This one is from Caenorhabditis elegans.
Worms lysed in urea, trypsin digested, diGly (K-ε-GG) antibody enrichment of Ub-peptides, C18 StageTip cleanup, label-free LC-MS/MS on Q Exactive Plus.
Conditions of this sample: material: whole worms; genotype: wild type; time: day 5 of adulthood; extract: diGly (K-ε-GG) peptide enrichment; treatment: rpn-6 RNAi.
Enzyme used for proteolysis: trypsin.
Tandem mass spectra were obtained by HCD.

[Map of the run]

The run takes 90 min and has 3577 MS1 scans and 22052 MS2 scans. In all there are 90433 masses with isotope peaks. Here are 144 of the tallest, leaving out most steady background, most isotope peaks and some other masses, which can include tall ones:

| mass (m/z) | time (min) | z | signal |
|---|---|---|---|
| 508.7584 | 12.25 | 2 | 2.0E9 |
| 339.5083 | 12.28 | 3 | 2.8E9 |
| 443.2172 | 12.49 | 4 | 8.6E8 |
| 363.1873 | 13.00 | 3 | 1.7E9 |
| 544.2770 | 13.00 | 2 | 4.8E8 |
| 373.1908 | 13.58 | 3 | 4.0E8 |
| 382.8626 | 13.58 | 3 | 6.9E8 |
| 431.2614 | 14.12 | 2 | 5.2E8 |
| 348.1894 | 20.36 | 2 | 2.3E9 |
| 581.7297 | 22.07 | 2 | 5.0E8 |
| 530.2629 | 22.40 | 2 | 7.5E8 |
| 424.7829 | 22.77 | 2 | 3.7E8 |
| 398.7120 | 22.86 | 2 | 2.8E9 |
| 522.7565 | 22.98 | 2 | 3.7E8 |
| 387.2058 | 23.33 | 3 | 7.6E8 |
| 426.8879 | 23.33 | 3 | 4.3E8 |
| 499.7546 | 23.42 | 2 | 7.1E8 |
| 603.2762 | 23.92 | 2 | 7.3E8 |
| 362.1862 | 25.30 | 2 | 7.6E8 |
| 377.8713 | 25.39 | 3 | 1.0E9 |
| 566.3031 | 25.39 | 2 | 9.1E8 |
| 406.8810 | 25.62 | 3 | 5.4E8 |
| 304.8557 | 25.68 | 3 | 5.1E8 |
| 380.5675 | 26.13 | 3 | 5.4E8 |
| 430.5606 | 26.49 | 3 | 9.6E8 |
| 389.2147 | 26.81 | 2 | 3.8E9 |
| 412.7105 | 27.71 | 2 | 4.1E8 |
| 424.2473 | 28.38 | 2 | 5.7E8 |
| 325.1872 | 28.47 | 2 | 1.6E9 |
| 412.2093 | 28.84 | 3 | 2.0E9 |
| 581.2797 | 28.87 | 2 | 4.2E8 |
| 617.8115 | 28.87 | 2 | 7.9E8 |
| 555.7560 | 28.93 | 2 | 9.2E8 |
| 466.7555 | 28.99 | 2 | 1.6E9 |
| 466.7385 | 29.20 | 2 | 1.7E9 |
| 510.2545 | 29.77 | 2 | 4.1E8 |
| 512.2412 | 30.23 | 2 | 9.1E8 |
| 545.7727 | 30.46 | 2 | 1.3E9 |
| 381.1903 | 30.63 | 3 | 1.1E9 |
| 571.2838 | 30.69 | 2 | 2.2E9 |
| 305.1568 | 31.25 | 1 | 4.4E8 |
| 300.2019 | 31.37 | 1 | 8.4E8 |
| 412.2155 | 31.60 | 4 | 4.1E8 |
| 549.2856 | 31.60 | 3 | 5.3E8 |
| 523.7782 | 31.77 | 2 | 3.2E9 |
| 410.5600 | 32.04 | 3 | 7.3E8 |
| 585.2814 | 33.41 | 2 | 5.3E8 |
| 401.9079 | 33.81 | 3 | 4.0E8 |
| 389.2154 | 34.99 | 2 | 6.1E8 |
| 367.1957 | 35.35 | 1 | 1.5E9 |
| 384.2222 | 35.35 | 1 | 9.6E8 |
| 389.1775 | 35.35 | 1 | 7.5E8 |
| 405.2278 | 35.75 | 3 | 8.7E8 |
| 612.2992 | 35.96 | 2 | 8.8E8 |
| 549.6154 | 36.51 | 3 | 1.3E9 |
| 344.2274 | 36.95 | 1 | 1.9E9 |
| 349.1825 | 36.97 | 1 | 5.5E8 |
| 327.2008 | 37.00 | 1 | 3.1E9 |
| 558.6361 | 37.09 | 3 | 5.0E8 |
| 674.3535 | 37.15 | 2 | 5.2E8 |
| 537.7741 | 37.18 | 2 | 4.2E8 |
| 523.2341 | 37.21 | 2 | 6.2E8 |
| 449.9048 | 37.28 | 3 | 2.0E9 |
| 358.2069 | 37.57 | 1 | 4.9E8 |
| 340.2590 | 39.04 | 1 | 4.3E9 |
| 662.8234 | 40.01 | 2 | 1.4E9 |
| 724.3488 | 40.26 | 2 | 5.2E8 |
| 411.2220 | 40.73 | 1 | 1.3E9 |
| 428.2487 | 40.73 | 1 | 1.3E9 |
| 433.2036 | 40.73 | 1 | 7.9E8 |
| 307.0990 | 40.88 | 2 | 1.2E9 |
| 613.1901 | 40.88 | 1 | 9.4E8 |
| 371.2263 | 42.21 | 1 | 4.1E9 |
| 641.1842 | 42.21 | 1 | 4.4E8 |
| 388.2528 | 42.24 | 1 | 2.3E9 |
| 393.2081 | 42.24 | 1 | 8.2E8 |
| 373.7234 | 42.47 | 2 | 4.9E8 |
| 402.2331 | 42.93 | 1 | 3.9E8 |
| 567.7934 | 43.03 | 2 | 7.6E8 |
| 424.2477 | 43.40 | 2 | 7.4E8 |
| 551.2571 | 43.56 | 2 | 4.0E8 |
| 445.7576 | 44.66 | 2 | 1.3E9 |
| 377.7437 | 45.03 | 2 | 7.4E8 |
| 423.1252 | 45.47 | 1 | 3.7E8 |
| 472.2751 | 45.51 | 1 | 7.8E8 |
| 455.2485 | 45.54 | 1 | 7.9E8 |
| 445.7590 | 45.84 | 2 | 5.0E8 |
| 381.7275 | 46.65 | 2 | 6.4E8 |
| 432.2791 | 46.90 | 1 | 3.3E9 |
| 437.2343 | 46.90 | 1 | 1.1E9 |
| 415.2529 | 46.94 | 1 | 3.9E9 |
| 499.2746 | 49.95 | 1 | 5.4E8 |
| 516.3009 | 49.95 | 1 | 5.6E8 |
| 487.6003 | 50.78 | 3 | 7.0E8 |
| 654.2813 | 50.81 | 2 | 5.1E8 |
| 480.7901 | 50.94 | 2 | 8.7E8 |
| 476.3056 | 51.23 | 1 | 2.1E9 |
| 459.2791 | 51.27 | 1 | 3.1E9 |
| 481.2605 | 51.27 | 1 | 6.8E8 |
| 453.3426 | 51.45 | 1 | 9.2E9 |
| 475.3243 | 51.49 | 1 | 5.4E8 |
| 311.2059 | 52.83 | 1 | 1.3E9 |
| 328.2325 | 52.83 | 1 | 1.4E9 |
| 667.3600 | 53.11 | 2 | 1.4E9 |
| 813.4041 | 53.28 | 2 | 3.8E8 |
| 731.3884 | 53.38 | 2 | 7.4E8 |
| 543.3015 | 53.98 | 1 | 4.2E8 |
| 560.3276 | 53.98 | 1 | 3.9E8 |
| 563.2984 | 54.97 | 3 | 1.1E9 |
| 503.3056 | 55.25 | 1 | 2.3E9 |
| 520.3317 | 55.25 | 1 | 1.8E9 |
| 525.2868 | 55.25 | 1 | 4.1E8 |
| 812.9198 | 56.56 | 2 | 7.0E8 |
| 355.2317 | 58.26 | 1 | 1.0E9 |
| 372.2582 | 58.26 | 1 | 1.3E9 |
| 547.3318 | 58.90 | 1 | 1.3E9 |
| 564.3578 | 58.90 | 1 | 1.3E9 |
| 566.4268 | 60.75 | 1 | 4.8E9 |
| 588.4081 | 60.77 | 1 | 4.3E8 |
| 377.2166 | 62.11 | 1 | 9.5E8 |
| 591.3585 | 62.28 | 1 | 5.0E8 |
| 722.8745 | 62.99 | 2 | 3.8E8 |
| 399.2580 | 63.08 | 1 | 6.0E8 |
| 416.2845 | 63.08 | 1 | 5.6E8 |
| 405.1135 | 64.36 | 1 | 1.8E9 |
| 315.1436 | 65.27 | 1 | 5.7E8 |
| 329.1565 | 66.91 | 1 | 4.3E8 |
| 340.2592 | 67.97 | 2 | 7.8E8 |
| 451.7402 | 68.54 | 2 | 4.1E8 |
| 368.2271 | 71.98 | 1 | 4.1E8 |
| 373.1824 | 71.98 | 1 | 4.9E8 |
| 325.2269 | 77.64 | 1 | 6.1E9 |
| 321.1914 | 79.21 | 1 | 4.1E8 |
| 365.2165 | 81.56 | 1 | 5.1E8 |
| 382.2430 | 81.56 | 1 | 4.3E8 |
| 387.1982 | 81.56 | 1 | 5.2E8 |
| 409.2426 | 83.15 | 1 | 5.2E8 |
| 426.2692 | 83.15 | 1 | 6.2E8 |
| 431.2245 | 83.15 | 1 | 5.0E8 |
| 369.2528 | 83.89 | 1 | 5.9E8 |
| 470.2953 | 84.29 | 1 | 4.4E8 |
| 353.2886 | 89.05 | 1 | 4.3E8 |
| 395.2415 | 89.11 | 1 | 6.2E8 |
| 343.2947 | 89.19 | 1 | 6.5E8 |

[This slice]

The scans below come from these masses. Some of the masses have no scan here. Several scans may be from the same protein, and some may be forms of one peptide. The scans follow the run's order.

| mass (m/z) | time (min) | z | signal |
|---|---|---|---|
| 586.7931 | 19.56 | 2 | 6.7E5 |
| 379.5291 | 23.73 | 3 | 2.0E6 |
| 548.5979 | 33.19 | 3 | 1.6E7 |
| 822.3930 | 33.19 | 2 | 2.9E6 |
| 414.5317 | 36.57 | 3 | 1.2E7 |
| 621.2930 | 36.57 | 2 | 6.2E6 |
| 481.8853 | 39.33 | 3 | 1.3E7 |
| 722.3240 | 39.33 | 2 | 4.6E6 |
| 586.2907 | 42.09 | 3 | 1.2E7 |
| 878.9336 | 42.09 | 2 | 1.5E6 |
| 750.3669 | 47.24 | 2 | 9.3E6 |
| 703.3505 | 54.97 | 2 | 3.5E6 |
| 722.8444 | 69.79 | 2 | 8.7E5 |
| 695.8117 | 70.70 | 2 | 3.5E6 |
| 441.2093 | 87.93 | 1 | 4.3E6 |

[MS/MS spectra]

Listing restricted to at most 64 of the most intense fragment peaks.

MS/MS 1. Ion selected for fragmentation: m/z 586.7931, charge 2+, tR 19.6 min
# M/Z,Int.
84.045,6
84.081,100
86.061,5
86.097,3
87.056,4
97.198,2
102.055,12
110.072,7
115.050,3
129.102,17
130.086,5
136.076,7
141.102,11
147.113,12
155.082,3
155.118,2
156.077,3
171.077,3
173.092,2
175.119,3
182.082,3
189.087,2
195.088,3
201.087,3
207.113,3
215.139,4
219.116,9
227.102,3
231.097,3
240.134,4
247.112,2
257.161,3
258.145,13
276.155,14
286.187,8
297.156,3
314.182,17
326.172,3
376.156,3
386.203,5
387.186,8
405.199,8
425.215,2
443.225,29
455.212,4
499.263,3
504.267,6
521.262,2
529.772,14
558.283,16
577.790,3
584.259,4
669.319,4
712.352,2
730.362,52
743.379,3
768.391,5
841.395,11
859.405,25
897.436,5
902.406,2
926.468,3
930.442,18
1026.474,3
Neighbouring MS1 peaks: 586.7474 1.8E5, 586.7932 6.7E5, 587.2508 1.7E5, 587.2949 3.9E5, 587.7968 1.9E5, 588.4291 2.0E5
Top candidate: K[GG]AEPEVEEK
Chance of being right: 99%
From: Protein LSM14 homolog car-1 (car-1, Q9XW17)
Explained peaks:
- Imm-K-NH3, 84.08
- y6, 730.36
- b3, 443.23
- y7, 859.41
- y8, 930.44
- y1-H2O, 129.10
- b2, 314.18
- y2, 276.16
- y2-H2O, 258.15
- Imm-E, 102.06
- y1, 147.11
- y7-H2O, 841.40
- y3, 405.20
- y3-H2O, 387.19
- a2, 286.19
- y4, 504.27
- Imm-E-H2O, 84.05
- y1-NH3, 130.09
- b7, 897.44
- b6, 768.39
- internal EPEV, 455.21
- internal PEVEE, 584.26
- b5, 669.32
- internal EP, 227.10
- internal PEV, 326.17
- internal AE, 201.09
- precursor-H2O++, 577.79
- b8, 1026.47
- b2-NH3, 297.16
- y6-H2O, 712.35
- b3-H2O, 425.22
- internal AE-CO, 173.09

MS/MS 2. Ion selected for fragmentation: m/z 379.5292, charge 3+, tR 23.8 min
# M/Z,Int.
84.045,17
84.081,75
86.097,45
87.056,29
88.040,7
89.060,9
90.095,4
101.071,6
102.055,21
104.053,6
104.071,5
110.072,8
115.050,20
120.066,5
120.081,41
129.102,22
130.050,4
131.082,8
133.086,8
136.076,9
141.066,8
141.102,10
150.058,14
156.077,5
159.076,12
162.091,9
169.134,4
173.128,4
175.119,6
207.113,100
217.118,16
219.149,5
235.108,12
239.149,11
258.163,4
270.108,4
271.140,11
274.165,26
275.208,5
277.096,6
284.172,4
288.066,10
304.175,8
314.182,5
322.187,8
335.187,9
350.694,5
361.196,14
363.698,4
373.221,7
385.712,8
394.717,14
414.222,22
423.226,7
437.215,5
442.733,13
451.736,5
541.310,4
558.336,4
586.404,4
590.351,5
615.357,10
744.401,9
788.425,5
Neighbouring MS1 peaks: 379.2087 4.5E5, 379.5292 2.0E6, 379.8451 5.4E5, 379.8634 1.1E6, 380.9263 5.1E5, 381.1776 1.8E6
Top candidate: SFGTEK[GG]RPT
Chance of being right: 99%
From: Protein LSM14 homolog car-1 (car-1, Q9XW17)
Explained peaks:
- a2, 207.11
- Imm-F, 120.08
- y6-H2O++, 414.22
- y1-H2O, 102.06
- Imm-E-H2O, 84.05
- y2, 217.12
- y7-H2O++, 442.73
- b2, 235.11
- y4, 615.36
- y5, 744.40
- y6++, 423.23
- y3, 373.22
- y1, 120.07
- y7++, 451.74
- y5-H2O++, 363.70

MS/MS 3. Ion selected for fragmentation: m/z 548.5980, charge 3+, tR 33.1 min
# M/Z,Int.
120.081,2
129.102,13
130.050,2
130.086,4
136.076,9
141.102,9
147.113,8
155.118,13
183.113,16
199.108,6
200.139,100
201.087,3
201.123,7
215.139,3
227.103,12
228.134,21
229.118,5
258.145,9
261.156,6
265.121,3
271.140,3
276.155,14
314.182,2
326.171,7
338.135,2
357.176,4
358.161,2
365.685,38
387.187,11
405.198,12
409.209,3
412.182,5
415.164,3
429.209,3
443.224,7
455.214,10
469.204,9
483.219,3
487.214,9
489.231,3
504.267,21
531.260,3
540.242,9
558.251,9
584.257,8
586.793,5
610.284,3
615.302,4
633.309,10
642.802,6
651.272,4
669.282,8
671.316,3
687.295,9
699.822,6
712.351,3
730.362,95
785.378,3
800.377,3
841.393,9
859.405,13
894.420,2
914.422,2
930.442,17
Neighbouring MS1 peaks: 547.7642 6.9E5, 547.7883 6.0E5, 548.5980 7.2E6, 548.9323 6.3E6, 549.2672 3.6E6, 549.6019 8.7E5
Compared with scan 1, the neutral mass is about 471.20 Da heavier. Recurring here: that scan's y1, y2, y3, y4, y6, y7 and y8. Moved by the same mass: scan 1's b2 to 785.38 (b6 here), b3 to 914.42 (b7 here).
Top candidate: NIEDK[GG]AEPEVEEK
Chance of being right: 99%
From: Protein LSM14 homolog car-1 (car-1, Q9XW17)
Explained peaks:
- a2, 200.14
- y6, 730.36
- y6++, 365.69
- y4, 504.27
- b2, 228.13
- y8, 930.44
- y2, 276.16
- y1-H2O, 129.10
- y7, 859.41
- internal EP, 227.10
- y3, 405.20
- y3-H2O, 387.19
- internal EPEV, 455.21
- y5, 633.31
- y7-H2O, 841.39
- internal EDK[GG]-H2O, 469.20
- internal EDK[GG], 487.21
- y2-H2O, 258.15
- internal EDK[GG]A, 558.25
- y1, 147.11
- internal PEVEE, 584.26
- internal PEV, 326.17
- internal EV-CO, 201.12
- internal K[GG]AE, 443.22
- y11-H2O++, 699.82
- internal EP-CO, 199.11
- y9++, 586.79
- internal EV, 229.12
- b3, 357.18
- y5-H2O, 615.30
- y1-NH3, 130.09
- y6-H2O, 712.35
- internal AE, 201.09
- internal DK[GG]A, 429.21
- b6, 785.38
- internal IED, 358.16
- internal K[GG]A, 314.18
- b7, 914.42

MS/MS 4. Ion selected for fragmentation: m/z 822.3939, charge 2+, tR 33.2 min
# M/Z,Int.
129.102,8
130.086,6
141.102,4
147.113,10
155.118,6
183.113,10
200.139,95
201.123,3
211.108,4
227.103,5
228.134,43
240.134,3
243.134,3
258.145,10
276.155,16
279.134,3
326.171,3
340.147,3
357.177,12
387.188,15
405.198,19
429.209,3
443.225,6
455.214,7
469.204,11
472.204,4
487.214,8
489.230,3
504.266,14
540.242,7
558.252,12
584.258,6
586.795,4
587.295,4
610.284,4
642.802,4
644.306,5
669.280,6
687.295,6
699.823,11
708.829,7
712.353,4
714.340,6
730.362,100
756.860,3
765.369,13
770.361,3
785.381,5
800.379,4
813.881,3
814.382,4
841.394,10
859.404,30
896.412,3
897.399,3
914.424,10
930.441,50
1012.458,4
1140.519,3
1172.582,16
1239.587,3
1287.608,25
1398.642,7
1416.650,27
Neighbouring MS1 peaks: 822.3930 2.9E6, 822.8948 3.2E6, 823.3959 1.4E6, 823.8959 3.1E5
Same neutral mass as scan 3, in a different charge state and at about the same time. Shared peaks include scan 3's y1, y2, y3, y4, y6, y7, y8 and y9++.
Top candidate: NIEDK[GG]AEPEVEEK
Chance of being right: 99%
From: Protein LSM14 homolog car-1 (car-1, Q9XW17)
Explained peaks:
- y6, 730.36
- a2, 200.14
- y8, 930.44
- b2, 228.13
- y7, 859.40
- y11, 1416.65
- y10, 1287.61
- y3, 405.20
- y2, 276.16
- y9, 1172.58
- y3-H2O, 387.19
- y4, 504.27
- y12++, 765.37
- b3, 357.18
- internal EDK[GG]A, 558.25
- y11-H2O++, 699.82
- internal EDK[GG]-H2O, 469.20
- y1, 147.11
- y7-H2O, 841.39
- y2-H2O, 258.15
- b7, 914.42
- y1-H2O, 129.10
- internal EDK[GG], 487.21
- y11-H2O, 1398.64
- y11++, 708.83
- internal EPEV, 455.21
- internal PEVEE, 584.26
- internal K[GG]AE, 443.23
- b5, 714.34
- y1-NH3, 130.09
- y10++, 644.31
- b6, 785.38
- internal EP, 227.10
- b4, 472.20
- y6-H2O, 712.35
- b2-NH3, 211.11
- y9++ M+1, 587.30
- precursor-NH3++ M+1, 814.38
- y9++, 586.80
- y12-NH3++, 756.86
- precursor-NH3++, 813.88
- internal PEV, 326.17
- internal DK[GG]A, 429.21
- b3-NH3, 340.15
- b10, 1239.59
- b9, 1140.52
- b7-H2O, 896.41
- internal IE, 243.13
- b7-NH3, 897.40

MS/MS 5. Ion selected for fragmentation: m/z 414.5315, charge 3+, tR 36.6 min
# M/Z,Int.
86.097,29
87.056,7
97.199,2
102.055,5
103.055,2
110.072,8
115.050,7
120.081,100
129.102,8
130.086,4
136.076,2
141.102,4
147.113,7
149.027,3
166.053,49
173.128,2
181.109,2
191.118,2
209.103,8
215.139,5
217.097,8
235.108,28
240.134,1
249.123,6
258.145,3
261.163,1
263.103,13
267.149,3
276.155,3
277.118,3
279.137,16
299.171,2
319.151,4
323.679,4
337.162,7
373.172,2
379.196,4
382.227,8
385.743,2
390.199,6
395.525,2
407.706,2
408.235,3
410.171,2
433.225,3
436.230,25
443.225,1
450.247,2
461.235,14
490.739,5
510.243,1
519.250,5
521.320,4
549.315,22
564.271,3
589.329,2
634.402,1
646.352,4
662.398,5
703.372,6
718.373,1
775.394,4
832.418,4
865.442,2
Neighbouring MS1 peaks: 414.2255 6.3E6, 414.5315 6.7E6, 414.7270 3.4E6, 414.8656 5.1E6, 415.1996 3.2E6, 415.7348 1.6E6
Top candidate: FDFEK[GG]ANEK
Chance of being right: 99%
From: Protein LSM14 homolog car-1 (car-1, Q9XW17)
Explained peaks:
- Imm-F, 120.08
- a2, 235.11
- y4, 461.24
- b2, 263.10
- y1-H2O, 129.10
- Imm-N, 87.06
- y1, 147.11
- y3, 390.20
- y5, 703.37
- Imm-E, 102.06
- y1-NH3, 130.09
- y6, 832.42
- y2-H2O, 258.15
- y2, 276.16
- y3-NH3, 373.17
- b3, 410.17
- y6-H2O++, 407.71
- y4-H2O, 443.23

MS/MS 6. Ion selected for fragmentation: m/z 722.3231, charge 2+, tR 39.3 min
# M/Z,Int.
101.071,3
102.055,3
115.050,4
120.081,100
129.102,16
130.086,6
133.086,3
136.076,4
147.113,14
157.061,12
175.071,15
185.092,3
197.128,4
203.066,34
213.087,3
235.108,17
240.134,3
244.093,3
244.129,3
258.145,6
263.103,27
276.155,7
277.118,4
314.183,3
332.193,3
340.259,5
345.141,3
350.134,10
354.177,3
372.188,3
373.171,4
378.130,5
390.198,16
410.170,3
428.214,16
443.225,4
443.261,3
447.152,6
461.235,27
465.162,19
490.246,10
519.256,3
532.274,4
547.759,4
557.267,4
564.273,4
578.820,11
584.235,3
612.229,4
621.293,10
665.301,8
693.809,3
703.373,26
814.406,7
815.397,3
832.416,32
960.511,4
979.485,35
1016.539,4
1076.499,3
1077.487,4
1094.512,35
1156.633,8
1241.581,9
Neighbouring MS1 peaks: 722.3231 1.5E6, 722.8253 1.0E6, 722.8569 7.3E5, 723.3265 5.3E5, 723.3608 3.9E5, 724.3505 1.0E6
Compared with scan 5, the neutral mass is about 202.06 Da heavier. Shared peaks include scan 5's y1, y2, y3, y4, y5 and y6. Shifted by that mass: that scan's b2 to 465.16 (b4 here), b3 to 612.23 (b5 here).
Top candidate: SDFDFEK[GG]ANEK
Chance of being right: 99%
From: Protein LSM14 homolog car-1 (car-1, Q9XW17)
Explained peaks:
- Imm-F, 120.08
- y8, 1094.51
- y7, 979.49
- b2, 203.07
- y6, 832.42
- y4, 461.24
- internal DF, 263.10
- y5, 703.37
- b4, 465.16
- internal DF-CO, 235.11
- y3, 390.20
- y1-H2O, 129.10
- a2, 175.07
- y1, 147.11
- b3, 350.13
- y9++, 621.29
- y7++, 490.25
- y9, 1241.58
- y2, 276.16
- y6-H2O, 814.41
- y2-H2O, 258.15
- b4-H2O, 447.15
- y1-NH3, 130.09
- internal DFD, 378.13
- internal FE, 277.12
- y8++, 547.76
- b5, 612.23
- y4-H2O, 443.23
- y8-NH3, 1077.49
- y3-NH3, 373.17
- internal EK[GG]AN, 557.27
- internal FDF, 410.17
- internal NE, 244.09
- y8-H2O, 1076.50
- y3-H2O, 372.19
- internal FEK[GG], 519.26
- a5, 584.24
- y6-NH3, 815.40
- internal K[GG]A, 314.18
- Imm-E, 102.06

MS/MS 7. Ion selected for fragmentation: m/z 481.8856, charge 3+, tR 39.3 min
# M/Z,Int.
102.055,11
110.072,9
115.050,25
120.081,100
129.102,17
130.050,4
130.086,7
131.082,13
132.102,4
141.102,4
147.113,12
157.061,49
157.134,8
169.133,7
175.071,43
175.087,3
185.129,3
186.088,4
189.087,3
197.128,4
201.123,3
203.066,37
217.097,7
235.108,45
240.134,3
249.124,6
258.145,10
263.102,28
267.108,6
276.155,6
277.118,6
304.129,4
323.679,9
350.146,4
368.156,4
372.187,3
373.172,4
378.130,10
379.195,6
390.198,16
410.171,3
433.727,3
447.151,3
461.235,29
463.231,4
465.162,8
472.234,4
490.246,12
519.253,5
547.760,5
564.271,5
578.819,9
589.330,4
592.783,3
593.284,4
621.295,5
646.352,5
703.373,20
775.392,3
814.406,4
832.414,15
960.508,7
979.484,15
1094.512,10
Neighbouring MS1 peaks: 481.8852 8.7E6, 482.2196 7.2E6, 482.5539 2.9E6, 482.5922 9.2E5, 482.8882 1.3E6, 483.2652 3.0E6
Same neutral mass as scan 6, in a different charge state and at about the same time. Recurring here: scan 6's y4, y5, y6, y7, y7++, y8, y8++ and y9++.
Top candidate: SDFDFEK[GG]ANEK
Chance of being right: 99%
From: Protein LSM14 homolog car-1 (car-1, Q9XW17)
Explained peaks:
- Imm-F, 120.08
- internal DF-CO, 235.11
- a2, 175.07
- b2, 203.07
- y4, 461.24
- internal DF, 263.10
- y5, 703.37
- y1-H2O, 129.10
- y3, 390.20
- y6, 832.41
- y7, 979.48
- y1, 147.11
- y7++, 490.25
- Imm-E, 102.06
- y8, 1094.51
- y2-H2O, 258.15
- internal DFD, 378.13
- b4, 465.16
- y1-NH3, 130.09
- internal FE, 277.12
- internal FE-CO, 249.12
- y2, 276.16
- y9++, 621.30
- internal FEK[GG], 519.25
- y8++, 547.76
- y6-H2O, 814.41
- y3-NH3, 373.17
- internal AN, 186.09
- y3-H2O, 372.19
- internal FDF, 410.17
- b4-H2O, 447.15

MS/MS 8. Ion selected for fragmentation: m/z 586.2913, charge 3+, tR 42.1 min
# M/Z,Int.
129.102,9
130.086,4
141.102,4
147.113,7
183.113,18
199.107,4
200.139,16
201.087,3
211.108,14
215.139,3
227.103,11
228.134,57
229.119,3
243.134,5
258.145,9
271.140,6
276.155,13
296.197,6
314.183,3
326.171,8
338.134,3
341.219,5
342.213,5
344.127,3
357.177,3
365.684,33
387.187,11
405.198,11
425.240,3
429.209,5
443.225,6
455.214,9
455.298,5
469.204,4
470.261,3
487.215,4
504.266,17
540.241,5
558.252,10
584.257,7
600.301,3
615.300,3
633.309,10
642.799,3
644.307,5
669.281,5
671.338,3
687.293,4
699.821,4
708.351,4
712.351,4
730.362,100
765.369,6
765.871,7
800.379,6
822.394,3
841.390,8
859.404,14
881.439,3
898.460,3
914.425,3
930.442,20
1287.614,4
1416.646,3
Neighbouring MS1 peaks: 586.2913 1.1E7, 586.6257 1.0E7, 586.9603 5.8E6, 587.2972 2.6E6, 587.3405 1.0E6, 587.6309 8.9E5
Compared with scan 4, this peptide measures about 113.08 Da heavier. The peaks in common include that scan's y4, y6, y7, y8, y10, y10++, y11 and y12++. Shifted by that mass: scan 4's b2 to 341.22 (b3 here), b3 to 470.26 (b4 here), b6 to 898.46 (b7 here).
Top candidate: LNIEDK[GG]AEPEVEEK
Chance of being right: 99%
From: Protein LSM14 homolog car-1 (car-1, Q9XW17)
Explained peaks:
- y6, 730.36
- b2, 228.13
- y6++, 365.68
- y8, 930.44
- y4, 504.27
- a2, 200.14
- y7, 859.40
- b2-NH3, 211.11
- y2, 276.16
- internal EP, 227.10
- y3-H2O, 387.19
- y3, 405.20
- internal EDK[GG]A, 558.25
- y5, 633.31
- y1-H2O, 129.10
- internal EPEV, 455.21
- y2-H2O, 258.15
- y7-H2O, 841.39
- internal PEV, 326.17
- internal PEVEE, 584.26
- y1, 147.11
- y12++ M+1, 765.87
- internal K[GG]AE, 443.23
- y12++, 765.37
- b3, 341.22
- y10++, 644.31
- internal DK[GG]A, 429.21
- internal IE, 243.13
- internal EDK[GG]-H2O, 469.20
- y10, 1287.61
- y11-H2O++, 699.82
- internal EP-CO, 199.11
- internal EDK[GG], 487.22
- y1-NH3, 130.09
- y6-H2O, 712.35
- b7-NH3, 881.44
- y13++, 822.39
- internal AE, 201.09
- internal IE-CO, 215.14
- internal K[GG]A, 314.18
- internal IEDK[GG], 600.30
- b4, 470.26
- internal EV, 229.12
- y5-H2O, 615.30
- y11, 1416.65
- b7, 898.46
- internal NIE, 357.18

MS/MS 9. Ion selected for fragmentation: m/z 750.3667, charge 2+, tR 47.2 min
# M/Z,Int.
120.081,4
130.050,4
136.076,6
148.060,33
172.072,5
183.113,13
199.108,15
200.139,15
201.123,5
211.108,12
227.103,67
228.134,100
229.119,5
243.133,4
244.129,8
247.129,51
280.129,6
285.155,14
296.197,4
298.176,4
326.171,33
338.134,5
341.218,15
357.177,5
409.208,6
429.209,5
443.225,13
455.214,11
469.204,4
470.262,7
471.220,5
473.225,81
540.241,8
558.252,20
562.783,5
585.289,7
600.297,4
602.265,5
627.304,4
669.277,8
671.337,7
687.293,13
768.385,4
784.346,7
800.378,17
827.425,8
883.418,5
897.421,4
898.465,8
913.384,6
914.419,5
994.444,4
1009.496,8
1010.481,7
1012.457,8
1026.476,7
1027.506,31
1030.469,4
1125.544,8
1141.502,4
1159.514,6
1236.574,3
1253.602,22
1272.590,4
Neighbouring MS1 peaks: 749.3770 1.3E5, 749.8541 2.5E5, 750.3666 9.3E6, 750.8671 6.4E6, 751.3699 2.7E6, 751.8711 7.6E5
Compared with scan 8, the neutral mass is about 257.13 Da lighter. Recurring here: scan 8's b2, b3, b4 and b7. Moved by the same mass: scan 8's y3 to 148.06 (y1 here), y4 to 247.13 (y2 here), y6 to 473.23 (y4 here), y7 to 602.27 (y5 here), y10 to 1030.47 (y8 here).
Top candidate: LNIEDK[GG]AEPEVE
Chance of being right: 99%
From: Protein LSM14 homolog car-1 (car-1, Q9XW17)
Explained peaks:
- b2, 228.13
- y4, 473.23
- internal EP, 227.10
- y2, 247.13
- internal PEV, 326.17
- y1, 148.06
- b8, 1027.51
- b10, 1253.60
- internal EDK[GG]A, 558.25
- b3, 341.22
- internal EP-CO, 199.11
- a2, 200.14
- internal K[GG]AE, 443.23
- b2-NH3, 211.11
- y4-H2O, 455.21
- y8-H2O, 1012.46
- b7, 898.47
- b8-H2O, 1009.50
- b6, 827.43
- b8-NH3, 1010.48
- b4, 470.26
- b5, 585.29
- y9, 1159.51
- internal DK[GG]A, 429.21
- internal NIE, 357.18
- y5, 602.27
- y2-H2O, 229.12
- b9++, 562.78
- internal IE, 243.13
- y1-H2O, 130.05
- y8, 1030.47
- internal IEDK[GG], 600.30
- y9-H2O, 1141.50
- y10, 1272.59
- b10++, 627.30
- b10-NH3, 1236.57

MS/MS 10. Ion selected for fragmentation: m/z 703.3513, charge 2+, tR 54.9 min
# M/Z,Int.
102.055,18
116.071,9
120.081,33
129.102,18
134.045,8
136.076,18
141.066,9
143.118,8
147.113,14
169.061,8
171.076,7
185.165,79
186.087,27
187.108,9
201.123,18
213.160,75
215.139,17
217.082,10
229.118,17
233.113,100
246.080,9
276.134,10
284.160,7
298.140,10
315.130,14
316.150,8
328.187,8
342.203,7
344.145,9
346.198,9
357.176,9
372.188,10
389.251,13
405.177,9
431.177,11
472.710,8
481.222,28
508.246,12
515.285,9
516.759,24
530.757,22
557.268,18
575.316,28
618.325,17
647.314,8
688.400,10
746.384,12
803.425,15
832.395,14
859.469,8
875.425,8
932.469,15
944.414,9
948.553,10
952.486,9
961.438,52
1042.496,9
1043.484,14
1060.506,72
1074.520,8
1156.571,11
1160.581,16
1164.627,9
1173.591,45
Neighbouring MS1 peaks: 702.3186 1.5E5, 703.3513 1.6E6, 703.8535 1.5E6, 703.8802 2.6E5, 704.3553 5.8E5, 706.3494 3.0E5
Top candidate: ANEK[GG]FQEVLVD
Chance of being right: 99%
From: Protein LSM14 homolog car-1 (car-1, Q9XW17)
Explained peaks:
- y2, 233.11
- internal VL-CO, 185.17
- internal VL, 213.16
- b8, 1060.51
- b7, 961.44
- b9, 1173.59
- Imm-F, 120.08
- b7++, 481.22
- b2, 186.09
- b8++, 530.76
- Imm-E, 102.06
- internal EV-CO, 201.12
- b4, 557.27
- internal EV, 229.12
- b3, 315.13
- b8-NH3, 1043.48
- b6, 832.40
- b9-NH3, 1156.57
- internal FQ, 276.13
- internal EK[GG], 372.19
- internal FQE, 405.18
- b8-H2O, 1042.50
- y3, 346.20
- internal QEV, 357.18
- b7-NH3, 944.41
- b7-NH3++, 472.71
- y1, 134.05
- b2-NH3, 169.06
- y3-H2O, 328.19
- internal EK[GG]FQ, 647.31
- internal EVL, 342.20

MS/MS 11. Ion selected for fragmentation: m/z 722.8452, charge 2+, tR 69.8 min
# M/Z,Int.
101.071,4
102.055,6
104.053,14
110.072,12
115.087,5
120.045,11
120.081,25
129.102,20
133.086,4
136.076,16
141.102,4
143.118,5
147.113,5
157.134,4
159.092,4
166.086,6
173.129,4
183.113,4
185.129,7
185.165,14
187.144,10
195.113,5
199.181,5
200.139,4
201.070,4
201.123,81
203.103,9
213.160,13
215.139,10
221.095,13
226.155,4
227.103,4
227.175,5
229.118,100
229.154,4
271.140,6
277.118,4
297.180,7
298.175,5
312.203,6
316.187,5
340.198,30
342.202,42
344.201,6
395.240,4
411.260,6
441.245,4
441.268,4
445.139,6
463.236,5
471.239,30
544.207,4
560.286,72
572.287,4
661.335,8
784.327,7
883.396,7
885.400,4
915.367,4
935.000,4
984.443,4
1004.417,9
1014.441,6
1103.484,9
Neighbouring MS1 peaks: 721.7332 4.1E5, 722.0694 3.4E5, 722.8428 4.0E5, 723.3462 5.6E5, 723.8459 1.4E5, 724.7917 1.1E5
Top candidate: DLIVC[Nethylmaleimide]DTPK[GG]MA
Chance of being right: 99%
From: Protein LSM14 homolog car-1 (car-1, Q9XW17)
Explained peaks:
- b2, 229.12
- a2, 201.12
- y4, 560.29
- b3, 342.20
- internal PK[GG], 340.20
- internal PK[GG]M, 471.24
- Imm-M, 104.05
- internal IV-CO, 185.17
- internal IV, 213.16
- y2, 221.10
- y8, 1103.48
- y7, 1004.42
- y5, 661.34
- internal C[Nethylmaleimide]DT, 445.14
- internal PK[GG]-CO, 312.20
- internal LI, 227.18
- y3, 463.24
- internal LI-CO, 199.18
- internal TPK[GG], 441.25
- internal TPK[GG]M, 572.29
- internal VC[Nethylmaleimide]DT, 544.21
- b7, 885.40
- b4, 441.27

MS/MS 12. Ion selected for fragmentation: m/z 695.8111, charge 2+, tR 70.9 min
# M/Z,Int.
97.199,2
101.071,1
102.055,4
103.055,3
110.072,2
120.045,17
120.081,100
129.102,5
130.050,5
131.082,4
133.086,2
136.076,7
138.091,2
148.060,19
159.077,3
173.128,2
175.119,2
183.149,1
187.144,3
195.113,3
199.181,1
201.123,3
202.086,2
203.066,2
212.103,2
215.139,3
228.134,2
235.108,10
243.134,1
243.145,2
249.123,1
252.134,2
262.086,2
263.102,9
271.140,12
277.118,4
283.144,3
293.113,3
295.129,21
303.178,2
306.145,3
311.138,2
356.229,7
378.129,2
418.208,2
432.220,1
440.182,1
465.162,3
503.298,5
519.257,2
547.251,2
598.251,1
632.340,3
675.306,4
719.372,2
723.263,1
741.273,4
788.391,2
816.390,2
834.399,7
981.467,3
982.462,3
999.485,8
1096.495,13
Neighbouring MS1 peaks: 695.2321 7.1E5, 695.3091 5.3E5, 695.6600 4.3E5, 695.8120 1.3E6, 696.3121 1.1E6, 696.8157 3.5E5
Top candidate: LK[GG]FESDFDFE
Chance of being right: 99%
From: Protein LSM14 homolog car-1 (car-1, Q9XW17)
Explained peaks:
- Imm-F, 120.08
- y2, 295.13
- y1, 148.06
- b8, 1096.50
- internal DF-CO, 235.11
- internal DF, 263.10
- b2, 356.23
- b6, 834.40
- b3, 503.30
- y1-H2O, 130.05
- y2-H2O, 277.12
- y6-H2O, 741.27
- Imm-E, 102.06
- internal SDFD, 465.16
- b4, 632.34
- b7, 981.47
- b5, 719.37
- b6-H2O, 816.39
- internal K[GG]FE, 519.26
- internal SD, 203.07
- internal DFD, 378.13

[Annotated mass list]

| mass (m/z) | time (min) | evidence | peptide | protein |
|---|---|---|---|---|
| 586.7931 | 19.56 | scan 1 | K[GG]AEPEVEEK | car-1 |
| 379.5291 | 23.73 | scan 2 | SFGTEK[GG]RPT | car-1 |
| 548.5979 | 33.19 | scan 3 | NIEDK[GG]AEPEVEEK | car-1 |
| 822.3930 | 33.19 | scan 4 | NIEDK[GG]AEPEVEEK | car-1 |
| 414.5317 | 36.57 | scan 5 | FDFEK[GG]ANEK | car-1 |
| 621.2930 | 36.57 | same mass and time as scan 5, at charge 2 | FDFEK[GG]ANEK | car-1 |
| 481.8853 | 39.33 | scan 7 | SDFDFEK[GG]ANEK | car-1 |
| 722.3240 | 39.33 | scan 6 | SDFDFEK[GG]ANEK | car-1 |
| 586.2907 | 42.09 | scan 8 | LNIEDK[GG]AEPEVEEK | car-1 |
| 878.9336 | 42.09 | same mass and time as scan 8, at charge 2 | LNIEDK[GG]AEPEVEEK | car-1 |
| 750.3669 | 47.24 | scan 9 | LNIEDK[GG]AEPEVE | car-1 |
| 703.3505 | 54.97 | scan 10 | ANEK[GG]FQEVLVD | car-1 |
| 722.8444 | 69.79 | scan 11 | DLIVC[Nethylmaleimide]DTPK[GG]MA | car-1 |
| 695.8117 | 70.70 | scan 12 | LK[GG]FESDFDFE | car-1 |
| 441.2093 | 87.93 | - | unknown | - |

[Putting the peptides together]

- Scans 1, 2, 3, 4, 5, 6, 7, 8, 9, 10, 11 and 12: 10 peptides of Protein LSM14 homolog car-1 (car-1, Q9XW17). These scans cover residues 43-51, 74-84, 184-205 and 210-223 of its 340 residues.